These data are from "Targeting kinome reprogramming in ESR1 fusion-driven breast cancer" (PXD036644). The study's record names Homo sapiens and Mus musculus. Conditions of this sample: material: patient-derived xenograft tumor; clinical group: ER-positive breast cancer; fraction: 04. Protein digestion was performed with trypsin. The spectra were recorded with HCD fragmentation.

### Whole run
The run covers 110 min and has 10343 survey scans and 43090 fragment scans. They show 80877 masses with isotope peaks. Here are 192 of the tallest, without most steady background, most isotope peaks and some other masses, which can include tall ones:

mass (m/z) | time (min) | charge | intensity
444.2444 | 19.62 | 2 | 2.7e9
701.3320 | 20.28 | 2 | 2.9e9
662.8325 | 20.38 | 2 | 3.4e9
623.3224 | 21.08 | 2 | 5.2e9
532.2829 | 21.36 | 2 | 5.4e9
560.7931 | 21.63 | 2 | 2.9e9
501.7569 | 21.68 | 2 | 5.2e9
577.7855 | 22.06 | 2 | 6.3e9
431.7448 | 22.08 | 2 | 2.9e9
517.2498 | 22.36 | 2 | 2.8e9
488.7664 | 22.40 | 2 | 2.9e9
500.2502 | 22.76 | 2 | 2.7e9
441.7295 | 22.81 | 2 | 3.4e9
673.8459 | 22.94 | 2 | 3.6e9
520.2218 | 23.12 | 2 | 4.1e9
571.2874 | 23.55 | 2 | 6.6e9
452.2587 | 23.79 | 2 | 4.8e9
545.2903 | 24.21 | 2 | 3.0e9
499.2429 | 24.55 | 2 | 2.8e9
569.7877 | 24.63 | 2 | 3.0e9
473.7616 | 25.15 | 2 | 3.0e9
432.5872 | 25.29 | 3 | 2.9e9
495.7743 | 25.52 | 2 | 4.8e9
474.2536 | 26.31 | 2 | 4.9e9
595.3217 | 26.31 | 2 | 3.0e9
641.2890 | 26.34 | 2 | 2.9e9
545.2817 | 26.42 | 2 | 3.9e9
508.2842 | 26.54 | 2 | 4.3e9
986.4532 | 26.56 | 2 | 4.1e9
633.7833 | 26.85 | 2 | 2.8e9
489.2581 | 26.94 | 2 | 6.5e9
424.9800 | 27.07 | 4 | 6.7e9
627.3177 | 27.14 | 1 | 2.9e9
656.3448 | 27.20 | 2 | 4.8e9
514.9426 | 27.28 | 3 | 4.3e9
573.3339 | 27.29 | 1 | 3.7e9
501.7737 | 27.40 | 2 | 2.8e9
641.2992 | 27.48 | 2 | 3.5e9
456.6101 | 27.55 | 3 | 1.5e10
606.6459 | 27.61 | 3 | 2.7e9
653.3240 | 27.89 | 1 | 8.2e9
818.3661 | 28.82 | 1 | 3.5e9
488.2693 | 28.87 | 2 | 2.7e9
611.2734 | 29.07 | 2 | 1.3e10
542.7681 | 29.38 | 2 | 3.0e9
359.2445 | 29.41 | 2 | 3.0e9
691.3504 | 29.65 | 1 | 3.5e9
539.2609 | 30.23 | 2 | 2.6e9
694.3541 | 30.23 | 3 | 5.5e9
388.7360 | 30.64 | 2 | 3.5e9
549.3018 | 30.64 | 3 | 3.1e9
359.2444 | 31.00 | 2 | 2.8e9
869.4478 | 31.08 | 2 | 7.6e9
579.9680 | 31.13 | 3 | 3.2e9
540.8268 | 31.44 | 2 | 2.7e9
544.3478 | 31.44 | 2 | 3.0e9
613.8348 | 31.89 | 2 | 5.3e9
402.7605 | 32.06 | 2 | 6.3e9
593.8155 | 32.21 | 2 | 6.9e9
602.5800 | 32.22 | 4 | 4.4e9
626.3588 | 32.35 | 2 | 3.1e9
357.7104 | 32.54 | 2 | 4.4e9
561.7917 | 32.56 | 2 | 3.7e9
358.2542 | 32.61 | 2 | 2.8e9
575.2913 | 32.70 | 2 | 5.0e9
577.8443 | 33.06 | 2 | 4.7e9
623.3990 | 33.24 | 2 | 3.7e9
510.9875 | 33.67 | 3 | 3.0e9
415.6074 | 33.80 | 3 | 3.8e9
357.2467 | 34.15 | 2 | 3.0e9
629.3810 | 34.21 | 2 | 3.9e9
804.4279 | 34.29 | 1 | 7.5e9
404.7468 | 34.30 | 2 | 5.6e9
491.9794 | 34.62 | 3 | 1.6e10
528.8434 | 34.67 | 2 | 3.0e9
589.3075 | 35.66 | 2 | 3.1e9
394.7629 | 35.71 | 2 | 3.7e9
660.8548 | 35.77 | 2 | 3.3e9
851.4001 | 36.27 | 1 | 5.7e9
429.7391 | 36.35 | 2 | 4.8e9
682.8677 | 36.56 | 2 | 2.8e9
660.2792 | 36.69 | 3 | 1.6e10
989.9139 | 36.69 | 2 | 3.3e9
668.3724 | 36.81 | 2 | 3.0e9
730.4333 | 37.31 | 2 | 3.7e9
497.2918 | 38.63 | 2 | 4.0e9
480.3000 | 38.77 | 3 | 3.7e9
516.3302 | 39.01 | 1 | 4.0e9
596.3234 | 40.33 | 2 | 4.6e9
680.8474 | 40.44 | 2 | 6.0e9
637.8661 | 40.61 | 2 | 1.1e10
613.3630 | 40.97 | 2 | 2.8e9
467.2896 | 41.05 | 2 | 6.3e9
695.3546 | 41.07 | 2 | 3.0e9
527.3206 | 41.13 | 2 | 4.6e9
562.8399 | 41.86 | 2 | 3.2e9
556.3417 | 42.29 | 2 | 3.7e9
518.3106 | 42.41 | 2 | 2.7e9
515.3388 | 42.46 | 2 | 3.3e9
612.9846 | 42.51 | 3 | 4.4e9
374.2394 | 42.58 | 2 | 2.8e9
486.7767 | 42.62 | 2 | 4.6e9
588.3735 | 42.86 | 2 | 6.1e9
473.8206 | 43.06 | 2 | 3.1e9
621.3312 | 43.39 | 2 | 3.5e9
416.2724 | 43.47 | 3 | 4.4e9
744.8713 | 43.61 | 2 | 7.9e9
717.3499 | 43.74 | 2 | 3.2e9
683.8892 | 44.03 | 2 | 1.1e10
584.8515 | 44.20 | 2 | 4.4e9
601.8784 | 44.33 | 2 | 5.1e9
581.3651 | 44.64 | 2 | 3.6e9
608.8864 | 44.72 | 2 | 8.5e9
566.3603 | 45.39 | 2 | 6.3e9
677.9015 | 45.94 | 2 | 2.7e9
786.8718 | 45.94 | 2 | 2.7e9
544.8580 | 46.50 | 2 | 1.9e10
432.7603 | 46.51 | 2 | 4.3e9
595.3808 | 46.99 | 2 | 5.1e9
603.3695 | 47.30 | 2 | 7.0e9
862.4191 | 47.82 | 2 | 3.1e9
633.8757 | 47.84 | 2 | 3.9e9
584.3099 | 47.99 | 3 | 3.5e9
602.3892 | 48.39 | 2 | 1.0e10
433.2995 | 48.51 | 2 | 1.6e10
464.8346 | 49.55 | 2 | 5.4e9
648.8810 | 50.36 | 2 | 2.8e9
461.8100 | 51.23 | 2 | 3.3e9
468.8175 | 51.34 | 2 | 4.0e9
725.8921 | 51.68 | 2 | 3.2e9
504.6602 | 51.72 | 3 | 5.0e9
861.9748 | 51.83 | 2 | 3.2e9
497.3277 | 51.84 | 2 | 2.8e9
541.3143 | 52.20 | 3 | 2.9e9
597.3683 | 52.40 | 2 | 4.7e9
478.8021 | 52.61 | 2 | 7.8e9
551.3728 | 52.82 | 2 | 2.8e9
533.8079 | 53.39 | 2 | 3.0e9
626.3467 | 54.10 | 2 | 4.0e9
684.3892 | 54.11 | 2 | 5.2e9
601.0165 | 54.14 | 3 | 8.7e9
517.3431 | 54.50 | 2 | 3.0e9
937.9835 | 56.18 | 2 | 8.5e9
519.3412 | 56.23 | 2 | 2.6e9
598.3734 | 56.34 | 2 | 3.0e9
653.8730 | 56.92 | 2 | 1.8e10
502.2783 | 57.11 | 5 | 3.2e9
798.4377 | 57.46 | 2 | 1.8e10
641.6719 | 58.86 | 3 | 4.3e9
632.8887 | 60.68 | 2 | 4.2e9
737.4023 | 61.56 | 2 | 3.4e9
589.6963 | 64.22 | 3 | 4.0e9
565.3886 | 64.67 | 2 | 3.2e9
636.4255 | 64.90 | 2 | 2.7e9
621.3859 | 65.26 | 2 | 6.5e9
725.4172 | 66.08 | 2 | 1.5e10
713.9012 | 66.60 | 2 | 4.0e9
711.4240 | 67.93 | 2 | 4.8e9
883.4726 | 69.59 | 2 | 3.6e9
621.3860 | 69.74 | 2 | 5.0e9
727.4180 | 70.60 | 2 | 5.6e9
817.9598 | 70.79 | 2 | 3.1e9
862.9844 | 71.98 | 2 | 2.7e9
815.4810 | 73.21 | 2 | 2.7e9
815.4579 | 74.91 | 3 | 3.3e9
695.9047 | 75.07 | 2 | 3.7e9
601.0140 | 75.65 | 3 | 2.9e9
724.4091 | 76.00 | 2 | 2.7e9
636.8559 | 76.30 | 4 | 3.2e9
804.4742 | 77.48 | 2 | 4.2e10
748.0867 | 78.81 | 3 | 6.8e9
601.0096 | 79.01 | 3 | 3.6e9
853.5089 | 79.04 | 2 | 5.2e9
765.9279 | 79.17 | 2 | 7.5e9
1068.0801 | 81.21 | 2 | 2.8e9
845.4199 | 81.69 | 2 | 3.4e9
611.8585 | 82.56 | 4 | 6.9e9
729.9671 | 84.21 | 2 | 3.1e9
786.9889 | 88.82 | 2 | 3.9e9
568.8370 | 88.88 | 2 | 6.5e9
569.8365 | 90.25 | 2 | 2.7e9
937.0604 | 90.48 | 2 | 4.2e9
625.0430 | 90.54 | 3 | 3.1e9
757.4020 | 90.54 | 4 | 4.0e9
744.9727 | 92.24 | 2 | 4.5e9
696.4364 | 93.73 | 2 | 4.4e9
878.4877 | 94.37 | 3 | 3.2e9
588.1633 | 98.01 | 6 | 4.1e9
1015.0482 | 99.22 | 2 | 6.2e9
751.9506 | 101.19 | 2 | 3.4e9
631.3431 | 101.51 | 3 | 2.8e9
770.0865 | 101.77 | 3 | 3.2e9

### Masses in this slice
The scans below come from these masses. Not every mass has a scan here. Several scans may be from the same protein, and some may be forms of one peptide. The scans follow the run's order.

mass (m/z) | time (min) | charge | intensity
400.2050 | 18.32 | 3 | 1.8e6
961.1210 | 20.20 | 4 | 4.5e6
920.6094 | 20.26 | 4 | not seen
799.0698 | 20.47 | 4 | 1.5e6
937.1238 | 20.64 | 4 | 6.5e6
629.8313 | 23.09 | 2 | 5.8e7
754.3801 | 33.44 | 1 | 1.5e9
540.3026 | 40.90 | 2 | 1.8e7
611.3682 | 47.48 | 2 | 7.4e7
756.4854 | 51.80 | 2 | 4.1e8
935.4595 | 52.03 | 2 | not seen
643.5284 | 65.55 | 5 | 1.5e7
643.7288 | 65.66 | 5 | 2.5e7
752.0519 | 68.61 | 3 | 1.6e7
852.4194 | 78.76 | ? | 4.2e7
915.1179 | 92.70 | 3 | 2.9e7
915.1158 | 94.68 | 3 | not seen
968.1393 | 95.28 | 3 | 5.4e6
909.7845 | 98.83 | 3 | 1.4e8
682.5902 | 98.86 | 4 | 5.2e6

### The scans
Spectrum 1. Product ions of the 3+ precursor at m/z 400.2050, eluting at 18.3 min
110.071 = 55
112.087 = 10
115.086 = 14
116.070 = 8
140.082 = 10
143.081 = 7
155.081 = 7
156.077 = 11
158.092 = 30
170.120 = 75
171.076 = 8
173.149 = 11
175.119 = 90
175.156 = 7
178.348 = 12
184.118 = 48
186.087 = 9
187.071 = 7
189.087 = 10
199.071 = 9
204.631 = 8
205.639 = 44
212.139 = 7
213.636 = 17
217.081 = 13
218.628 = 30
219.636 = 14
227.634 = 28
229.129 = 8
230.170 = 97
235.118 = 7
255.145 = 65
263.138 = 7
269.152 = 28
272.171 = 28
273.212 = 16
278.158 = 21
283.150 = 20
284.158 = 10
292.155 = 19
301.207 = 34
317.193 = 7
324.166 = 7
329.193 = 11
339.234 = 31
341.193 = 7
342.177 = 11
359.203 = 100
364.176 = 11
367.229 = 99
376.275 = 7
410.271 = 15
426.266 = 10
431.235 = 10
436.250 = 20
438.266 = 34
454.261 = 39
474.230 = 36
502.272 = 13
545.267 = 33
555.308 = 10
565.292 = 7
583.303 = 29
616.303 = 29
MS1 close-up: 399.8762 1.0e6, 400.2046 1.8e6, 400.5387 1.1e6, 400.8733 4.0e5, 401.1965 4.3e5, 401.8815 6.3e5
What each peak is: 175.12 (y1) | 272.17 (y2) | 359.20 (y3) | 474.23 (y4) | 545.27 (y5) | 616.30 (y6) | 367.23 (b1) | 184.12 (b1(2+)) | 454.26 (b2) | 227.63 (b2(2+)) | 583.30 (b3) | 292.16 (b3(2+)) | 158.09 (y1-NH3) | 255.15 (y2-NH3) | 341.19 (y3-H2O) | 342.18 (y3-NH3) | 436.25 (b2-H2O) | 218.63 (b2-H2O(2+)) | 565.29 (b3-H2O) | 283.15 (b3-H2O(2+)) | 339.23 (a1) | 426.27 (a2) | 555.31 (a3) | 115.09 (AA-CO internal) | 143.08 (AA internal) | 187.07 (AD internal) | 189.09 (SE-CO internal) | 199.07 (SE-H2O internal) | 217.08 (SE internal) | 110.07 (immonium H) | 112.09 (immonium R-NH3) | 230.17 (intact tag)
Matches:
#1 [+229.1629]-HSEAADSPR, 0.99

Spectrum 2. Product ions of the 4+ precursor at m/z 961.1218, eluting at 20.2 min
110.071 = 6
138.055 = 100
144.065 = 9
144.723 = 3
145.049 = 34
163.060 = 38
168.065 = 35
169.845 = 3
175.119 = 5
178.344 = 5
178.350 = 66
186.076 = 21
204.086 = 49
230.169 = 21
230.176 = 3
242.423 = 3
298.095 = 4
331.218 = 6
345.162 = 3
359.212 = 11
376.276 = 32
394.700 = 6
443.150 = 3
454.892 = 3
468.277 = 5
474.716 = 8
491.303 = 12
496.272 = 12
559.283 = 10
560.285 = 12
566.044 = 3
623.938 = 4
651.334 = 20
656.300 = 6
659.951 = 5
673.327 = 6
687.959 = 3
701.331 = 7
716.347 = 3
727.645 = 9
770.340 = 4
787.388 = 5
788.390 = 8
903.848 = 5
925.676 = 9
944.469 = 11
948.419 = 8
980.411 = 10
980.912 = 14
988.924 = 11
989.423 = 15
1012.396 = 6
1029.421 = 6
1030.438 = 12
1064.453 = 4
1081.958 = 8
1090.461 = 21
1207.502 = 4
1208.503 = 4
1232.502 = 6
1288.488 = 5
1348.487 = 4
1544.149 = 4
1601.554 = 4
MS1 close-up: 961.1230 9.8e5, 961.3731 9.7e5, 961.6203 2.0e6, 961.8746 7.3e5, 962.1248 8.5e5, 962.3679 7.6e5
What each peak is: 376.28 (y1) | 491.30 (y2) | 651.33 (y3) | 788.39 (y4) | 394.70 (y4(2+)) | 948.42 (y5) | 474.72 (y5(2+)) | 1207.50 (y8) | 359.21 (b1) | 496.27 (b2) | 656.30 (b3) | 770.34 (b4) | 1029.42 (b7) | 1012.40 (b7-NH3) | 331.22 (a1) | 468.28 (a2) | 138.06 (HexNAc fragment oxonium) | 144.07 (HexNAc fragment oxonium) | 168.07 (HexNAc-2H2O oxonium) | 186.08 (HexNAc-H2O oxonium) | 204.09 (HexNAc oxonium) | 988.92 (Y0(2+)) | 1090.46 (Y1(2+)) | 298.10 (HC[+57.0215] internal) | 110.07 (immonium H) | 230.17 (intact tag) | 989.42 (Y0(2+) isotope) | 1208.50 (y8 isotope)
Matches:
#1 [+229.1629]-EHC[+57.0215]N[+1864.6342]GSDC[+57.0215]HC[+57.0215]DK[+229.1629], 0.90

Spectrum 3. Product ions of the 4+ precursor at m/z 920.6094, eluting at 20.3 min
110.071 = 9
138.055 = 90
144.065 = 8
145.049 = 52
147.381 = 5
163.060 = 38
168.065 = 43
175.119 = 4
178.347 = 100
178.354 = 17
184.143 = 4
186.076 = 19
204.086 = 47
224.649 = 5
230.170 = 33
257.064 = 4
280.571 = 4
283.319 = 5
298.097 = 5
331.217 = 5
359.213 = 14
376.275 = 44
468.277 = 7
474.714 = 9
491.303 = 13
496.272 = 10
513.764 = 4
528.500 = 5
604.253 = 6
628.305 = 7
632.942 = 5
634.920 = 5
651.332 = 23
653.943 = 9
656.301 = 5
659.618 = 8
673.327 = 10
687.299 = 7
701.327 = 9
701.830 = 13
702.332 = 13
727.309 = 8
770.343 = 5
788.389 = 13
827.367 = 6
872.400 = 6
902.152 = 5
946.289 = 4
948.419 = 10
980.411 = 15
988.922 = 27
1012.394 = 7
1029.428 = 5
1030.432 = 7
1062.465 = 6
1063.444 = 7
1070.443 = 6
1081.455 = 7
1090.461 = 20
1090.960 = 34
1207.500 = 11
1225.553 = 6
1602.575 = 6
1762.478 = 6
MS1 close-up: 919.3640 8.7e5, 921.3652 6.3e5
What each peak is: 376.28 (y1) | 491.30 (y2) | 651.33 (y3) | 788.39 (y4) | 948.42 (y5) | 474.71 (y5(2+)) | 1063.44 (y6) | 1207.50 (y8) | 604.25 (y8(2+)) | 359.21 (b1) | 496.27 (b2) | 656.30 (b3) | 770.34 (b4) | 827.37 (b5) | 1029.43 (b7) | 1012.39 (b7-NH3) | 331.22 (a1) | 468.28 (a2) | 628.31 (a3) | 138.06 (HexNAc fragment oxonium) | 144.07 (HexNAc fragment oxonium) | 168.07 (HexNAc-2H2O oxonium) | 186.08 (HexNAc-H2O oxonium) | 204.09 (HexNAc oxonium) | 659.62 (Y0(3+)) | 727.31 (Y1(3+)) | 988.92 (Y0(2+)) | 1090.46 (Y1(2+)) | 298.10 (HC[+57.0215] internal) | 110.07 (immonium H) | 230.17 (intact tag) | 1090.96 (Y1(2+) isotope)
Matches:
#1 [+229.1629]-EHC[+57.0215]N[+1702.5813]GSDC[+57.0215]HC[+57.0215]DK[+229.1629], 0.90

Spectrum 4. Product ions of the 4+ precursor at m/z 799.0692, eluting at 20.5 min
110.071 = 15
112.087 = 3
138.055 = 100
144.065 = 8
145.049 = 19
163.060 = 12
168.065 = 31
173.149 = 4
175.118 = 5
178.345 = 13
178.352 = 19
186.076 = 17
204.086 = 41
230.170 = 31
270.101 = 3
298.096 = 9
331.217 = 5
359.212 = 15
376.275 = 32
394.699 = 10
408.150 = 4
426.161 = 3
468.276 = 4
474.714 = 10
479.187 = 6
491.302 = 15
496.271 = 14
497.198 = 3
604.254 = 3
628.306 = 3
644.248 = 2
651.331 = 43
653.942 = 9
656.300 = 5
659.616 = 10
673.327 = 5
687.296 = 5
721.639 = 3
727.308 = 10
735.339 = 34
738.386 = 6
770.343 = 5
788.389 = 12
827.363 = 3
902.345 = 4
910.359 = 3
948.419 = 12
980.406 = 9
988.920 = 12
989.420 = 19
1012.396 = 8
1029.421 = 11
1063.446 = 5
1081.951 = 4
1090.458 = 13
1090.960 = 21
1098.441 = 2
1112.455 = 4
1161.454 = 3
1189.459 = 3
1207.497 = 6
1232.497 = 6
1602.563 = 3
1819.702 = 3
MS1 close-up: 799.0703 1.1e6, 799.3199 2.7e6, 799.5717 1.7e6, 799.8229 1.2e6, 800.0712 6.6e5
What each peak is: 376.28 (y1) | 491.30 (y2) | 651.33 (y3) | 788.39 (y4) | 394.70 (y4(2+)) | 948.42 (y5) | 474.71 (y5(2+)) | 1063.45 (y6) | 1207.50 (y8) | 604.25 (y8(2+)) | 359.21 (b1) | 496.27 (b2) | 656.30 (b3) | 770.34 (b4) | 827.36 (b5) | 1029.42 (b7) | 1189.46 (b8) | 1012.40 (b7-NH3) | 331.22 (a1) | 468.28 (a2) | 628.31 (a3) | 1161.45 (a8) | 138.06 (HexNAc fragment oxonium) | 144.07 (HexNAc fragment oxonium) | 168.07 (HexNAc-2H2O oxonium) | 186.08 (HexNAc-H2O oxonium) | 204.09 (HexNAc oxonium) | 659.62 (Y0(3+)) | 727.31 (Y1(3+)) | 988.92 (Y0(2+)) | 1090.46 (Y1(2+)) | 270.10 (HC[+57.0215]-CO internal) | 298.10 (HC[+57.0215] internal) | 110.07 (immonium H) | 230.17 (intact tag) | 989.42 (Y0(2+) isotope) | 1090.96 (Y1(2+) isotope)
Matches:
#1 [+229.1629]-EHC[+57.0215]N[+1216.4229]GSDC[+57.0215]HC[+57.0215]DK[+229.1629], 0.90

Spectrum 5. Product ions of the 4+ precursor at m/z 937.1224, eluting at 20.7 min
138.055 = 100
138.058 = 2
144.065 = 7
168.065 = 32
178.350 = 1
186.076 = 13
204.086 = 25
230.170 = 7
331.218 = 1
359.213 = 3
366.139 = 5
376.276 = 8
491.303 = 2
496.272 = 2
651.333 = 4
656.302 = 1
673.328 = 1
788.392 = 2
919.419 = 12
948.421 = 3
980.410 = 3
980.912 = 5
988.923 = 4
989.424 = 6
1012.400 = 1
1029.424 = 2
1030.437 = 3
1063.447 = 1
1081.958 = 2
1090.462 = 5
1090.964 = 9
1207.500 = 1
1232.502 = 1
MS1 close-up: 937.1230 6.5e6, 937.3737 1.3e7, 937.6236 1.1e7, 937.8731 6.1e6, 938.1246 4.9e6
What each peak is: 376.28 (y1) | 491.30 (y2) | 651.33 (y3) | 788.39 (y4) | 948.42 (y5) | 1063.45 (y6) | 1207.50 (y8) | 359.21 (b1) | 496.27 (b2) | 656.30 (b3) | 1029.42 (b7) | 1012.40 (b7-NH3) | 331.22 (a1) | 138.06 (HexNAc fragment oxonium) | 144.07 (HexNAc fragment oxonium) | 168.07 (HexNAc-2H2O oxonium) | 186.08 (HexNAc-H2O oxonium) | 204.09 (HexNAc oxonium) | 366.14 (HexHexNAc oxonium) | 988.92 (Y0(2+)) | 1090.46 (Y1(2+)) | 230.17 (intact tag) | 989.42 (Y0(2+) isotope) | 1090.96 (Y1(2+) isotope)
Matches:
#1 [+229.1629]-EHC[+57.0215]NGSDC[+57.0215]HC[+57.0215]DK[+229.1629] plus an N-glycan near 1769 Da; its composition is open, 0.90

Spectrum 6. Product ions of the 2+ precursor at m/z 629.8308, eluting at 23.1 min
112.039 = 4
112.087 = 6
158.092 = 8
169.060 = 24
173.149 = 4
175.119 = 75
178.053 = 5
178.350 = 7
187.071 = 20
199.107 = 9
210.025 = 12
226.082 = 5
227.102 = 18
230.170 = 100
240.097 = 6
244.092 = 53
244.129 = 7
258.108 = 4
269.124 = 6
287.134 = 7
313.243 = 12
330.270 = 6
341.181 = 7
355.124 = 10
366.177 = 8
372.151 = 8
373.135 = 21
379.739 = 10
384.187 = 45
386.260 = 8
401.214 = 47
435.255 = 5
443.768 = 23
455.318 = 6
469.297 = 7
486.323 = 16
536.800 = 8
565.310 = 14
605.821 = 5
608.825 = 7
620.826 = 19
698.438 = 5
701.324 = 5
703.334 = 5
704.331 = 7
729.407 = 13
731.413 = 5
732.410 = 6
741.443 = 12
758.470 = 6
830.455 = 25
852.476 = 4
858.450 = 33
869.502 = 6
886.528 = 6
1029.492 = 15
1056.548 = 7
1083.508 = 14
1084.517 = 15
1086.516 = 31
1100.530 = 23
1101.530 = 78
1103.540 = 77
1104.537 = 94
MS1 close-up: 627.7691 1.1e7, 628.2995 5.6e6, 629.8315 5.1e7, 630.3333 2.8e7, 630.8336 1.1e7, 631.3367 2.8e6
What each peak is: 175.12 (y1) | 401.21 (y3) | 758.47 (y4) | 379.74 (y4(2+)) | 886.53 (y5) | 443.77 (y5(2+)) | 536.80 (y7(2+)) | 565.31 (y8(2+)) | 187.07 (b2) | 244.09 (b3) | 373.14 (b4) | 858.45 (b6) | 158.09 (y1-NH3) | 287.13 (y2-NH3) | 384.19 (y3-NH3) | 741.44 (y4-NH3) | 869.50 (y5-NH3) | 435.26 (y5-NH3(2+)) | 169.06 (b2-H2O) | 226.08 (b3-H2O) | 355.12 (b4-H2O) | 830.46 (a6) | 620.83 (prec-H2O(2+)) | 372.15 (GGEQ internal) | 112.09 (immonium R-NH3) | 230.17 (intact tag)
Matches:
#1 [+42.0106]-SGGEQK[+229.1629]PER, 0.99

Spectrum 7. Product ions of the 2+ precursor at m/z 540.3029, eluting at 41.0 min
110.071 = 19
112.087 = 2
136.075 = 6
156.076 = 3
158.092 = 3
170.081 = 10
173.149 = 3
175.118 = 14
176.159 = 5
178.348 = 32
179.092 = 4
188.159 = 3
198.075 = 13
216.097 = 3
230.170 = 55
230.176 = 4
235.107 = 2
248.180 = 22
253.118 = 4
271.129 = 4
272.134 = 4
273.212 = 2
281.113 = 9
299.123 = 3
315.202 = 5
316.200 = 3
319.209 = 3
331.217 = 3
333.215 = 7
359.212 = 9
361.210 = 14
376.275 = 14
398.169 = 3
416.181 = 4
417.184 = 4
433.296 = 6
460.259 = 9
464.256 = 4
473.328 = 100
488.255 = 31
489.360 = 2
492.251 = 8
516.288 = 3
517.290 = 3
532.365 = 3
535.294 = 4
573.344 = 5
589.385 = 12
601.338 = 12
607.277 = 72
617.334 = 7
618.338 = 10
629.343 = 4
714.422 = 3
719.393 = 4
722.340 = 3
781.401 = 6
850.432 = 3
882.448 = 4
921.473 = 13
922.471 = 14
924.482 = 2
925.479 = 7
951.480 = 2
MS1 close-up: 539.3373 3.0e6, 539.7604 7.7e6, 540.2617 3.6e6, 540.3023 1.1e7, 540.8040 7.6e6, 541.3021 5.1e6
What each peak is: -
Matches: not identified

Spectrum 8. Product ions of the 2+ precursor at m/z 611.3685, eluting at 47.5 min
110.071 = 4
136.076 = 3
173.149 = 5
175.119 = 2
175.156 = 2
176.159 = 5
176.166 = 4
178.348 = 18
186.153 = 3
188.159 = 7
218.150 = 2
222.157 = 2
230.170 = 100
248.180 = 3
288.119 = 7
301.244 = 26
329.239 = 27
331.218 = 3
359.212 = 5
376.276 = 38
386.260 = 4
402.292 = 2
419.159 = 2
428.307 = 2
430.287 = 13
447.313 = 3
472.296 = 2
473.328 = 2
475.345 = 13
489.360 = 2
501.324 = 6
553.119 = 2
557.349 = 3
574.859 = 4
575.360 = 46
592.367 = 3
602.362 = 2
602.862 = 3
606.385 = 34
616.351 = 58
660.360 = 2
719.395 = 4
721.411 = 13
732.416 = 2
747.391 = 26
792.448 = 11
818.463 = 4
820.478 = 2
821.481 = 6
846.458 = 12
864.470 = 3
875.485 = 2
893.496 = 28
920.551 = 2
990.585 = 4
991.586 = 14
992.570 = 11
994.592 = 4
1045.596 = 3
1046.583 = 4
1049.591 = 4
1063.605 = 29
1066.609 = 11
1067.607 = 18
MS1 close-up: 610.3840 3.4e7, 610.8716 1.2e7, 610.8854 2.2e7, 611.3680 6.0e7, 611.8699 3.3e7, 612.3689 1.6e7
What each peak is: 376.28 (y1) | 475.35 (y2) | 606.39 (y3) | 721.41 (y4) | 792.45 (y5) | 893.50 (y6) | 329.24 (b1) | 430.29 (b2) | 501.32 (b3) | 616.35 (b4) | 747.39 (b5) | 846.46 (b6) | 875.49 (y6-H2O) | 301.24 (a1) | 402.29 (a2) | 473.33 (a3) | 719.40 (a5) | 818.46 (a6) | 602.36 (prec-H2O(2+)) | 288.12 (TAD internal) | 419.16 (TADM internal) | 230.17 (intact tag) | 602.86 (prec-H2O(2+) isotope)
Matches:
#1 [+229.1629]-VTADMVK[+229.1629], 0.99

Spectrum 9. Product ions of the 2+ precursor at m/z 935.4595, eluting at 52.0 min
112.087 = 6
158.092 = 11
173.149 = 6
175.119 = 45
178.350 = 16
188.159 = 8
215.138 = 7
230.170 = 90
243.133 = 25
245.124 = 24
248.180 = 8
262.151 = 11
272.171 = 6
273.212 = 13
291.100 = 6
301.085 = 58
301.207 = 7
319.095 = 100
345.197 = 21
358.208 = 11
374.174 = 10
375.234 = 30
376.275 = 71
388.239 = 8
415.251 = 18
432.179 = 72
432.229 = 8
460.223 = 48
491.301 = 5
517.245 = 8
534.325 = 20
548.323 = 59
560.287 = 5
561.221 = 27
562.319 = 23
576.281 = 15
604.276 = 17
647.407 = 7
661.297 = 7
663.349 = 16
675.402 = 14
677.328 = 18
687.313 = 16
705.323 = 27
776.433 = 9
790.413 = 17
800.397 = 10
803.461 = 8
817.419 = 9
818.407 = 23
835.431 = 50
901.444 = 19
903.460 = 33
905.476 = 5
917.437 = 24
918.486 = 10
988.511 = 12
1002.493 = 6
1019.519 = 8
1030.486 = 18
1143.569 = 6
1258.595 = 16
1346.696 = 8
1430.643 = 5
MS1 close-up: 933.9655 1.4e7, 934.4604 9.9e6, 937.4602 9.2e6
What each peak is: 376.28 (y1) | 491.30 (y2) | 548.32 (y3) | 663.35 (y4) | 776.43 (y5) | 905.48 (y6) | 345.20 (b1) | 460.22 (b2) | 517.25 (b3) | 604.28 (b4) | 705.32 (b5) | 818.41 (b6) | 988.51 (y7-CH4SO) | 1346.70 (y11-CH4SO) | 687.31 (b5-H2O) | 800.40 (b6-H2O) | 901.44 (b7-CH4SO) | 1030.49 (b8-CH4SO) | 1143.57 (b9-CH4SO) | 1258.60 (b10-CH4SO) | 1430.64 (b12-CH4SO) | 432.23 (a2) | 576.28 (a4) | 677.33 (a5) | 790.41 (a6) | 903.46 (prec-CH4SO(2+)) | 230.17 (intact tag)
Matches:
#1 [+229.1629]-DDGSTLM[+15.9949]EIDGDK[+229.1629], 0.99

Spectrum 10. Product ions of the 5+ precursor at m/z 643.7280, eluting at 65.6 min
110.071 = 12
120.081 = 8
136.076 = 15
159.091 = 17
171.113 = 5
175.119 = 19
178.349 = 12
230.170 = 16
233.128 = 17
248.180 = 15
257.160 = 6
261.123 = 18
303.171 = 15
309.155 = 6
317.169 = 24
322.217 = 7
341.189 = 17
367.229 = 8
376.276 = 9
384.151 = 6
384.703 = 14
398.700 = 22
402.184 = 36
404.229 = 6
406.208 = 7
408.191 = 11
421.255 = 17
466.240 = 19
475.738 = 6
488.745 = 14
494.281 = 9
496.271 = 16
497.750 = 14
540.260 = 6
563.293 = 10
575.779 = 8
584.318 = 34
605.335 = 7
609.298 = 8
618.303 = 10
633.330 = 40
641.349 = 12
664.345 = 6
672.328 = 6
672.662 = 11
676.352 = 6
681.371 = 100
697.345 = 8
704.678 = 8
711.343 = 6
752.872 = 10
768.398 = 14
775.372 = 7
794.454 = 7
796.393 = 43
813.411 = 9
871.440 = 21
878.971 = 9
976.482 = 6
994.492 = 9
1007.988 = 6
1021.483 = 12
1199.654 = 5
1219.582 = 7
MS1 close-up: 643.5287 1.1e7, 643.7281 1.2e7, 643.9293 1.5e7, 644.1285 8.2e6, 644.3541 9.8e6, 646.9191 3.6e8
What each peak is: 175.12 (y1) | 421.26 (y3) | 584.32 (y4) | 681.37 (y5) | 341.19 (y5(2+)) | 794.45 (y6) | 1199.65 (y10) | 367.23 (b1) | 496.27 (b2) | 633.33 (b3) | 317.17 (b3(2+)) | 796.39 (b4) | 398.70 (b4(2+)) | 994.49 (b6) | 497.75 (b6(2+)) | 618.30 (b9(2+)) | 711.34 (b10(2+)) | 775.37 (b11(2+)) | 1007.99 (b15(2+)) | 672.33 (b15(3+)) | 704.68 (b16(3+)) | 257.16 (y2-NH3) | 404.23 (y3-NH3) | 664.35 (y5-NH3) | 976.48 (b6-H2O) | 488.75 (b6-H2O(2+)) | 609.30 (b9-H2O(2+)) | 605.34 (a3) | 768.40 (a4) | 233.13 (YP-CO internal) | 261.12 (YP internal) | 309.16 (PPN internal) | 406.21 (PPPN internal) | 408.19 (PYF internal) | 466.24 (PPRD internal) | 563.29 (PPRDP internal) | 110.07 (immonium H) | 120.08 (immonium F) | 136.08 (immonium Y) | 159.09 (immonium W) | 230.17 (intact tag) | 672.66 (b15(3+) isotope)
Matches:
#1 [+229.1629]-HEHYPTPSGWQPPRDPPPNLPYFVR with an M+1 precursor, 0.98

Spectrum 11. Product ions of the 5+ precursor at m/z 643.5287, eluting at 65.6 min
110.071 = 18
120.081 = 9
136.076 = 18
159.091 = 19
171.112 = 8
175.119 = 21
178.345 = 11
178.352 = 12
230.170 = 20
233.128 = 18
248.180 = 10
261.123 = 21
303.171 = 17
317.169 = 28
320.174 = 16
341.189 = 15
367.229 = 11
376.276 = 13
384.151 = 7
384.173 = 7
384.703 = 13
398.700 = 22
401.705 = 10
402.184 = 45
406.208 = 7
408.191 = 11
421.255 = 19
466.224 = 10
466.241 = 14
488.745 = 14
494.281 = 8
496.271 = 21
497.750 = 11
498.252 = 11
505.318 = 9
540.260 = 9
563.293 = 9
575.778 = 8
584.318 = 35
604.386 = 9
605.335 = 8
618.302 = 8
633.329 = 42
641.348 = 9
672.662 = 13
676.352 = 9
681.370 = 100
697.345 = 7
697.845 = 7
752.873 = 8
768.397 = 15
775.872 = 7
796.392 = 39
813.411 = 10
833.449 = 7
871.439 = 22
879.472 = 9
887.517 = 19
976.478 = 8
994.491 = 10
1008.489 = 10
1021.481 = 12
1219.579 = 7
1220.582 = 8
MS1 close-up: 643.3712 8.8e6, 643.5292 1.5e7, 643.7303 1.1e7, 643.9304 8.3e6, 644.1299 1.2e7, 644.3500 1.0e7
What each peak is: 175.12 (y1) | 421.26 (y3) | 584.32 (y4) | 681.37 (y5) | 341.19 (y5(2+)) | 367.23 (b1) | 496.27 (b2) | 633.33 (b3) | 317.17 (b3(2+)) | 796.39 (b4) | 398.70 (b4(2+)) | 994.49 (b6) | 497.75 (b6(2+)) | 618.30 (b9(2+)) | 976.48 (b6-H2O) | 488.75 (b6-H2O(2+)) | 605.34 (a3) | 768.40 (a4) | 233.13 (YP-CO internal) | 261.12 (YP internal) | 406.21 (PPPN internal) | 408.19 (PYF internal) | 466.24 (PPRD internal) | 563.29 (PPRDP internal) | 110.07 (immonium H) | 120.08 (immonium F) | 136.08 (immonium Y) | 159.09 (immonium W) | 230.17 (intact tag) | 498.25 (b6(2+) isotope)
Matches:
#1 [+229.1629]-HEHYPTPSGWQPPRDPPPNLPYFVR, 0.90

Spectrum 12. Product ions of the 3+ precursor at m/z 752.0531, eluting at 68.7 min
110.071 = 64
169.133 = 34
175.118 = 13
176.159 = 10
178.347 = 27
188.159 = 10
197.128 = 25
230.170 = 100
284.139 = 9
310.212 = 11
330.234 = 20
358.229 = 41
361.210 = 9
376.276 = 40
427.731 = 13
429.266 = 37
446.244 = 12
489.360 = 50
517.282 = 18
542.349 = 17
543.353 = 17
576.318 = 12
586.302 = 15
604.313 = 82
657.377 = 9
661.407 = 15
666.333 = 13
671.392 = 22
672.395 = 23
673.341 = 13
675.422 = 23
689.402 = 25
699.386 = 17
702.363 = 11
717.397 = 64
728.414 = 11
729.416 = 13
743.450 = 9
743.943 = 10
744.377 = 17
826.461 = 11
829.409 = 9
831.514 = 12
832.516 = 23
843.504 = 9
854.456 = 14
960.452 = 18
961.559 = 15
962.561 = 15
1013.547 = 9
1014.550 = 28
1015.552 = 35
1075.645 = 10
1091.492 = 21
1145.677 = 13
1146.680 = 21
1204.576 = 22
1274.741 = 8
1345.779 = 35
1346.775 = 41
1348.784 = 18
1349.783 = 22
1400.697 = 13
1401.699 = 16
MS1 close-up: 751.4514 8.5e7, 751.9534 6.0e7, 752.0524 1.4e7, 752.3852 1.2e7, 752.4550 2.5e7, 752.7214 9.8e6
What each peak is: 175.12 (y1) | 673.34 (y5) | 744.38 (y6) | 960.45 (y8) | 1091.49 (y9) | 1204.58 (y10) | 1400.70 (y12) | 446.24 (b2) | 517.28 (b3) | 604.31 (b4) | 717.40 (b5) | 854.46 (b6) | 427.73 (b6(2+)) | 586.30 (b4-H2O) | 699.39 (b5-H2O) | 576.32 (a4) | 689.40 (a5) | 826.46 (a6) | 310.21 (PVL internal) | 110.07 (immonium H) | 230.17 (intact tag) | 1401.70 (y12 isotope)
Matches:
#1 [+229.1629]-SEASLHPVLMSEAPWNTR, 0.99
Another precursor seems to contribute: [+229.1629]-QALEGLGDLK[+229.1629] (2+, m/z 751.45): 376.28 (y1) | 429.27 (b2) | 489.36 (y2) | 542.35 (b3) | 661.41 (y4) | 671.39 (b4) | 728.41 (b5) | 831.51 (y6) | 1013.55 (b8)

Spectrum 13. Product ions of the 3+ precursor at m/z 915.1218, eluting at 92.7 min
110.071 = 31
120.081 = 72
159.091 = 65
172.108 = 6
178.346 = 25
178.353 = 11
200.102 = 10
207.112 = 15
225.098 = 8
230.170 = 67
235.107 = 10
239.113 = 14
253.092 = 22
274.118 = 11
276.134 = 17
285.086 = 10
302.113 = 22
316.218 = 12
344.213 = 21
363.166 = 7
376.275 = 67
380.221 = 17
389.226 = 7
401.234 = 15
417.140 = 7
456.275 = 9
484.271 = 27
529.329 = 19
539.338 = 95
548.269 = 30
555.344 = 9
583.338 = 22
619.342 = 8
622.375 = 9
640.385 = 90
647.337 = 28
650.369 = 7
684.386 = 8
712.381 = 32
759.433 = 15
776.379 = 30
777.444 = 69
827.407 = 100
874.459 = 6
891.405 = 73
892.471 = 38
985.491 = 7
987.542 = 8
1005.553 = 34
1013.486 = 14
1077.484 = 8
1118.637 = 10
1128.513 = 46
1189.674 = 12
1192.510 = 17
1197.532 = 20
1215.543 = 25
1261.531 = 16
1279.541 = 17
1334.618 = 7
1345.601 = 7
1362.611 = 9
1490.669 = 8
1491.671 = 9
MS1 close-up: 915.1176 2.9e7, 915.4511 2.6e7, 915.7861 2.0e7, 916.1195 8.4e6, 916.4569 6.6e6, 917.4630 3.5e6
What each peak is: 376.28 (y1) | 539.34 (y2) | 640.39 (y3) | 777.44 (y4) | 389.23 (y4(2+)) | 892.47 (y5) | 1005.55 (y6) | 1118.64 (y7) | 1189.67 (y8) | 344.21 (b1) | 401.23 (b2) | 548.27 (b3) | 647.34 (b4) | 776.38 (b5) | 891.41 (b6) | 1077.48 (b7) | 1192.51 (b8) | 1279.54 (b9) | 622.38 (y3-H2O) | 759.43 (y4-H2O) | 380.22 (y4-H2O(2+)) | 874.46 (y5-H2O) | 987.54 (y6-H2O) | 650.37 (y9-H2O(2+)) | 484.27 (b3-CH4SO) | 583.34 (b4-CH4SO) | 712.38 (b5-CH4SO) | 827.41 (b6-CH4SO) | 1013.49 (b7-CH4SO) | 1128.51 (b8-CH4SO) | 1215.54 (b9-CH4SO) | 1261.53 (b9-H2O) | 1362.61 (b10-CH4SO) | 1490.67 (b11-CH4SO) | 316.22 (a1) | 619.34 (a4) | 172.11 (QA-CO internal) | 200.10 (QA internal) | 207.11 (SF-CO internal) | 225.10 (DH-CO internal) | 235.11 (SF internal) | 239.11 (HT internal) | 253.09 (DH internal) | 274.12 (DW-CO internal) | 276.13 (FQ internal) | 302.11 (DW internal) | 363.17 (SFQ internal) | 417.14 (DWD internal) | 110.07 (immonium H) | 120.08 (immonium F) | 159.09 (immonium W) | 230.17 (intact tag) | 1491.67 (b11-CH4SO isotope)
Matches:
#1 [+229.1629]-NGM[+15.9949]VEDWDSFQAILDHTYK[+229.1629], 0.99

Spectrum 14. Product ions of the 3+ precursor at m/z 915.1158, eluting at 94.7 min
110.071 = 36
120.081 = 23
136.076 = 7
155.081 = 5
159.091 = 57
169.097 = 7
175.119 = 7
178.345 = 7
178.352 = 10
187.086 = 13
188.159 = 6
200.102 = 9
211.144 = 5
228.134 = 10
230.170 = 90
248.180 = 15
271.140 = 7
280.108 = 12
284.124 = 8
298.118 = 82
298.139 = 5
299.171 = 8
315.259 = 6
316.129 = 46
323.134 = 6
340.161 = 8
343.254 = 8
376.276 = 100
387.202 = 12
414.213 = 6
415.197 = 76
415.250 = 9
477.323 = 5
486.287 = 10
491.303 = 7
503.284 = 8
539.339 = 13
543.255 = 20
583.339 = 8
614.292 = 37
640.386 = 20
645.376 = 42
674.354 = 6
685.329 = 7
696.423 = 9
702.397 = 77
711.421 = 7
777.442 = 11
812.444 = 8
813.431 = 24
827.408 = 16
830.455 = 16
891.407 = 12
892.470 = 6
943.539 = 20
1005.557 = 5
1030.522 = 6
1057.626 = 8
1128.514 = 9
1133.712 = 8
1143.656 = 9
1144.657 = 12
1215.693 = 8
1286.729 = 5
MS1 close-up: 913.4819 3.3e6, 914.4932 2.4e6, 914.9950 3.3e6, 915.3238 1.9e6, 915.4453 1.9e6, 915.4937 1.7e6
The same precursor as scan 13, but 2 min later. Shared peaks include that scan's b6, y1, y2, y3, y4, y5 and y6.
What each peak is: 376.28 (y1) | 539.34 (y2) | 640.39 (y3) | 777.44 (y4) | 892.47 (y5) | 1005.56 (y6) | 503.28 (y6(2+)) | 891.41 (b6) | 583.34 (b4-CH4SO) | 827.41 (b6-CH4SO) | 1128.51 (b8-CH4SO) | 110.07 (immonium H) | 120.08 (immonium F) | 136.08 (immonium Y) | 159.09 (immonium W) | 230.17 (intact tag)
Matches:
#1 [+229.1629]-NGM[+15.9949]VEDWDSFQAILDHTYK[+229.1629], 0.90

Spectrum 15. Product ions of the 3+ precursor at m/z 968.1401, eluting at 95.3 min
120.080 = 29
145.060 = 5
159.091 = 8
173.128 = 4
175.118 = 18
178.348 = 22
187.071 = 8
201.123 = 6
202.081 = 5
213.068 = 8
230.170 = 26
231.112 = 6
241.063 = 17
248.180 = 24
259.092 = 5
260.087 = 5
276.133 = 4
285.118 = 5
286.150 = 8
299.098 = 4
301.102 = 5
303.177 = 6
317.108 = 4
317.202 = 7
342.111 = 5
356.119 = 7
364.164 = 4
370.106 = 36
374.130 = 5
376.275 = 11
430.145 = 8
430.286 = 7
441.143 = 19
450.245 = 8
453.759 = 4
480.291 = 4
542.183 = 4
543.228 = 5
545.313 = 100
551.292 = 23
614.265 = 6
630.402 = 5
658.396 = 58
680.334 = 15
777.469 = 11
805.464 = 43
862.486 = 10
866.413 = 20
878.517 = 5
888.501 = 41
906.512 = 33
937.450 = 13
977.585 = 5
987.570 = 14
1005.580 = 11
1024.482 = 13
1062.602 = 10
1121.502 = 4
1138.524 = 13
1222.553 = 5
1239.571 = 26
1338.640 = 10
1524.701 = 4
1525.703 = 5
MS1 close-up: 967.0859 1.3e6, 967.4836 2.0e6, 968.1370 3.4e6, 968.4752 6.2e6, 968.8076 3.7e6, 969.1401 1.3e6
What each peak is: 175.12 (y1) | 303.18 (y2) | 450.25 (y3) | 551.29 (y4) | 680.33 (y5) | 866.41 (y6) | 937.45 (y7) | 1024.48 (y8) | 1138.52 (y9) | 1239.57 (y10) | 1338.64 (y11) | 1524.70 (y13) | 317.20 (b1) | 430.29 (b2) | 545.31 (b3) | 658.40 (b4) | 805.46 (b5) | 906.51 (b6) | 1005.58 (b7) | 1062.60 (b8) | 286.15 (y2-NH3) | 1121.50 (y9-NH3) | 1222.55 (y10-NH3) | 888.50 (b6-H2O) | 987.57 (b7-H2O) | 630.40 (a4) | 777.47 (a5) | 878.52 (a6) | 977.59 (a7) | 145.06 (GS internal) | 173.13 (TV-CO internal) | 187.07 (GE internal) | 201.12 (TV internal) | 202.08 (NS internal) | 260.09 (SGD internal) | 276.13 (FQ internal) | 317.11 (GSGD internal) | 120.08 (immonium F) | 159.09 (immonium W) | 230.17 (intact tag) | 1525.70 (y13 isotope)
Matches:
#1 [+229.1629]-SLDIFTVGGSGDGEVTNSAWETFQR, 0.99

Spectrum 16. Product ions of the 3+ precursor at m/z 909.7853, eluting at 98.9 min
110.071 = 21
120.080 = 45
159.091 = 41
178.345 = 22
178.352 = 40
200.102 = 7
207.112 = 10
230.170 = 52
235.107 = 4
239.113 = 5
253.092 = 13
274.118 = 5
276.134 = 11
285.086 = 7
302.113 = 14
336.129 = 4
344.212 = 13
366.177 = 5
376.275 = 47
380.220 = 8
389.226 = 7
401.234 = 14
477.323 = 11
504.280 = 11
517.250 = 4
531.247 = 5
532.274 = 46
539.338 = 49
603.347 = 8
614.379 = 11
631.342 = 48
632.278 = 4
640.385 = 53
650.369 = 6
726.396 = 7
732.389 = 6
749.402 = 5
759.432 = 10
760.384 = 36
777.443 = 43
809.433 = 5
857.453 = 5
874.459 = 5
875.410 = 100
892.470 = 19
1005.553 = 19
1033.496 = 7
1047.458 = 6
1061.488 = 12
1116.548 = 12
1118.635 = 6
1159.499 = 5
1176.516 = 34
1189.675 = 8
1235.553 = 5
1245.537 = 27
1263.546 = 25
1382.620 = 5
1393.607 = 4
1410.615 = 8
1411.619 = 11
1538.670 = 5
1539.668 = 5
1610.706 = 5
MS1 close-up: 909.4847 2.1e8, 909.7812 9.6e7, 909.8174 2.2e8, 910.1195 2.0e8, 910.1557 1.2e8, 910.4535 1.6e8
Relative to scan 14, the neutral mass is about 15.99 Da lighter. Shared peaks include scan 14's y1, y2, y3, y4, y5 and y6. Moved by the same mass: scan 14's b6 to 875.41.
What each peak is: 376.28 (y1) | 539.34 (y2) | 640.39 (y3) | 777.44 (y4) | 389.23 (y4(2+)) | 892.47 (y5) | 1005.55 (y6) | 1118.64 (y7) | 1189.68 (y8) | 344.21 (b1) | 401.23 (b2) | 532.27 (b3) | 631.34 (b4) | 760.38 (b5) | 875.41 (b6) | 1061.49 (b7) | 1176.52 (b8) | 1263.55 (b9) | 1410.62 (b10) | 1538.67 (b11) | 759.43 (y4-H2O) | 380.22 (y4-H2O(2+)) | 874.46 (y5-H2O) | 650.37 (y9-H2O(2+)) | 1159.50 (b8-NH3) | 1245.54 (b9-H2O) | 504.28 (a3) | 603.35 (a4) | 732.39 (a5) | 1033.50 (a7) | 1235.55 (a9) | 1382.62 (a10) | 200.10 (QA internal) | 207.11 (SF-CO internal) | 235.11 (SF internal) | 239.11 (HT internal) | 253.09 (DH internal) | 274.12 (DW-CO internal) | 276.13 (FQ internal) | 302.11 (DW internal) | 366.18 (LDH internal) | 110.07 (immonium H) | 120.08 (immonium F) | 159.09 (immonium W) | 230.17 (intact tag) | 1411.62 (b10 isotope) | 1539.67 (b11 isotope)
Matches:
#1 [+229.1629]-NGMVEDWDSFQAILDHTYK[+229.1629], 0.99

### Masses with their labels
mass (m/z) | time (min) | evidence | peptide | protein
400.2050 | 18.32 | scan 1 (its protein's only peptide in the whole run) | [+229.1629]-HSEAADSPR | TTF2 (rests on one peptide)
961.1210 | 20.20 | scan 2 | [+229.1629]-EHC[+57.0215]N[+1864.6342]GSDC[+57.0215]HC[+57.0215]DK[+229.1629] | Lamb1
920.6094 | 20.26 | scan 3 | [+229.1629]-EHC[+57.0215]N[+1702.5813]GSDC[+57.0215]HC[+57.0215]DK[+229.1629] | Lamb1
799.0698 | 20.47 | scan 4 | [+229.1629]-EHC[+57.0215]N[+1216.4229]GSDC[+57.0215]HC[+57.0215]DK[+229.1629] | Lamb1
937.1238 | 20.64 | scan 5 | [+229.1629]-EHC[+57.0215]NGSDC[+57.0215]HC[+57.0215]DK[+229.1629] carrying about 1769 Da of N-glycan of unsettled composition | Lamb1
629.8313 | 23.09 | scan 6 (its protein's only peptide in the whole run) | [+42.0106]-SGGEQK[+229.1629]PER | FGGY (rests on one peptide)
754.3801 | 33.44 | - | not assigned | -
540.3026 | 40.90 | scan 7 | not assigned | -
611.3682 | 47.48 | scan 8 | [+229.1629]-VTADMVK[+229.1629] | Lamb1
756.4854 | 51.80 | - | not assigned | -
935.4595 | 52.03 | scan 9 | [+229.1629]-DDGSTLM[+15.9949]EIDGDK[+229.1629] | ACTL6A
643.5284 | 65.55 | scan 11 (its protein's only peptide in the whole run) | [+229.1629]-HEHYPTPSGWQPPRDPPPNLPYFVR | MRPL49 (rests on one peptide)
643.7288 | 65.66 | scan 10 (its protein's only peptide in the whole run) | [+229.1629]-HEHYPTPSGWQPPRDPPPNLPYFVR with an M+1 precursor | MRPL49 (rests on one peptide)
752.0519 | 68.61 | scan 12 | [+229.1629]-SEASLHPVLMSEAPWNTR | ACTL6A
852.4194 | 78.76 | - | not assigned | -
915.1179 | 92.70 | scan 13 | [+229.1629]-NGM[+15.9949]VEDWDSFQAILDHTYK[+229.1629] | ACTL6A
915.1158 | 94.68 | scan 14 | [+229.1629]-NGM[+15.9949]VEDWDSFQAILDHTYK[+229.1629] | ACTL6A
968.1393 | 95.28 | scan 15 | [+229.1629]-SLDIFTVGGSGDGEVTNSAWETFQR | Lamb1
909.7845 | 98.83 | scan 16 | [+229.1629]-NGMVEDWDSFQAILDHTYK[+229.1629] | ACTL6A
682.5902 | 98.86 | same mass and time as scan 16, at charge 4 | [+229.1629]-NGMVEDWDSFQAILDHTYK[+229.1629] | ACTL6A

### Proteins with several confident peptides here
- Scans 2, 3, 4, 5, 8 and 15: 3 peptides of Laminin subunit beta-1 (Lamb1, P02469, Mus musculus). These scans cover residues 712-736, 1038-1049 and 1590-1596 of its 1786 residues.
- Scans 9, 12, 13, 14 and 16: 3 peptides of Actin-like protein 6A (ACTL6A, O96019, Homo sapiens). These scans cover residues 48-60, 90-108 and 113-130 of its 429 residues.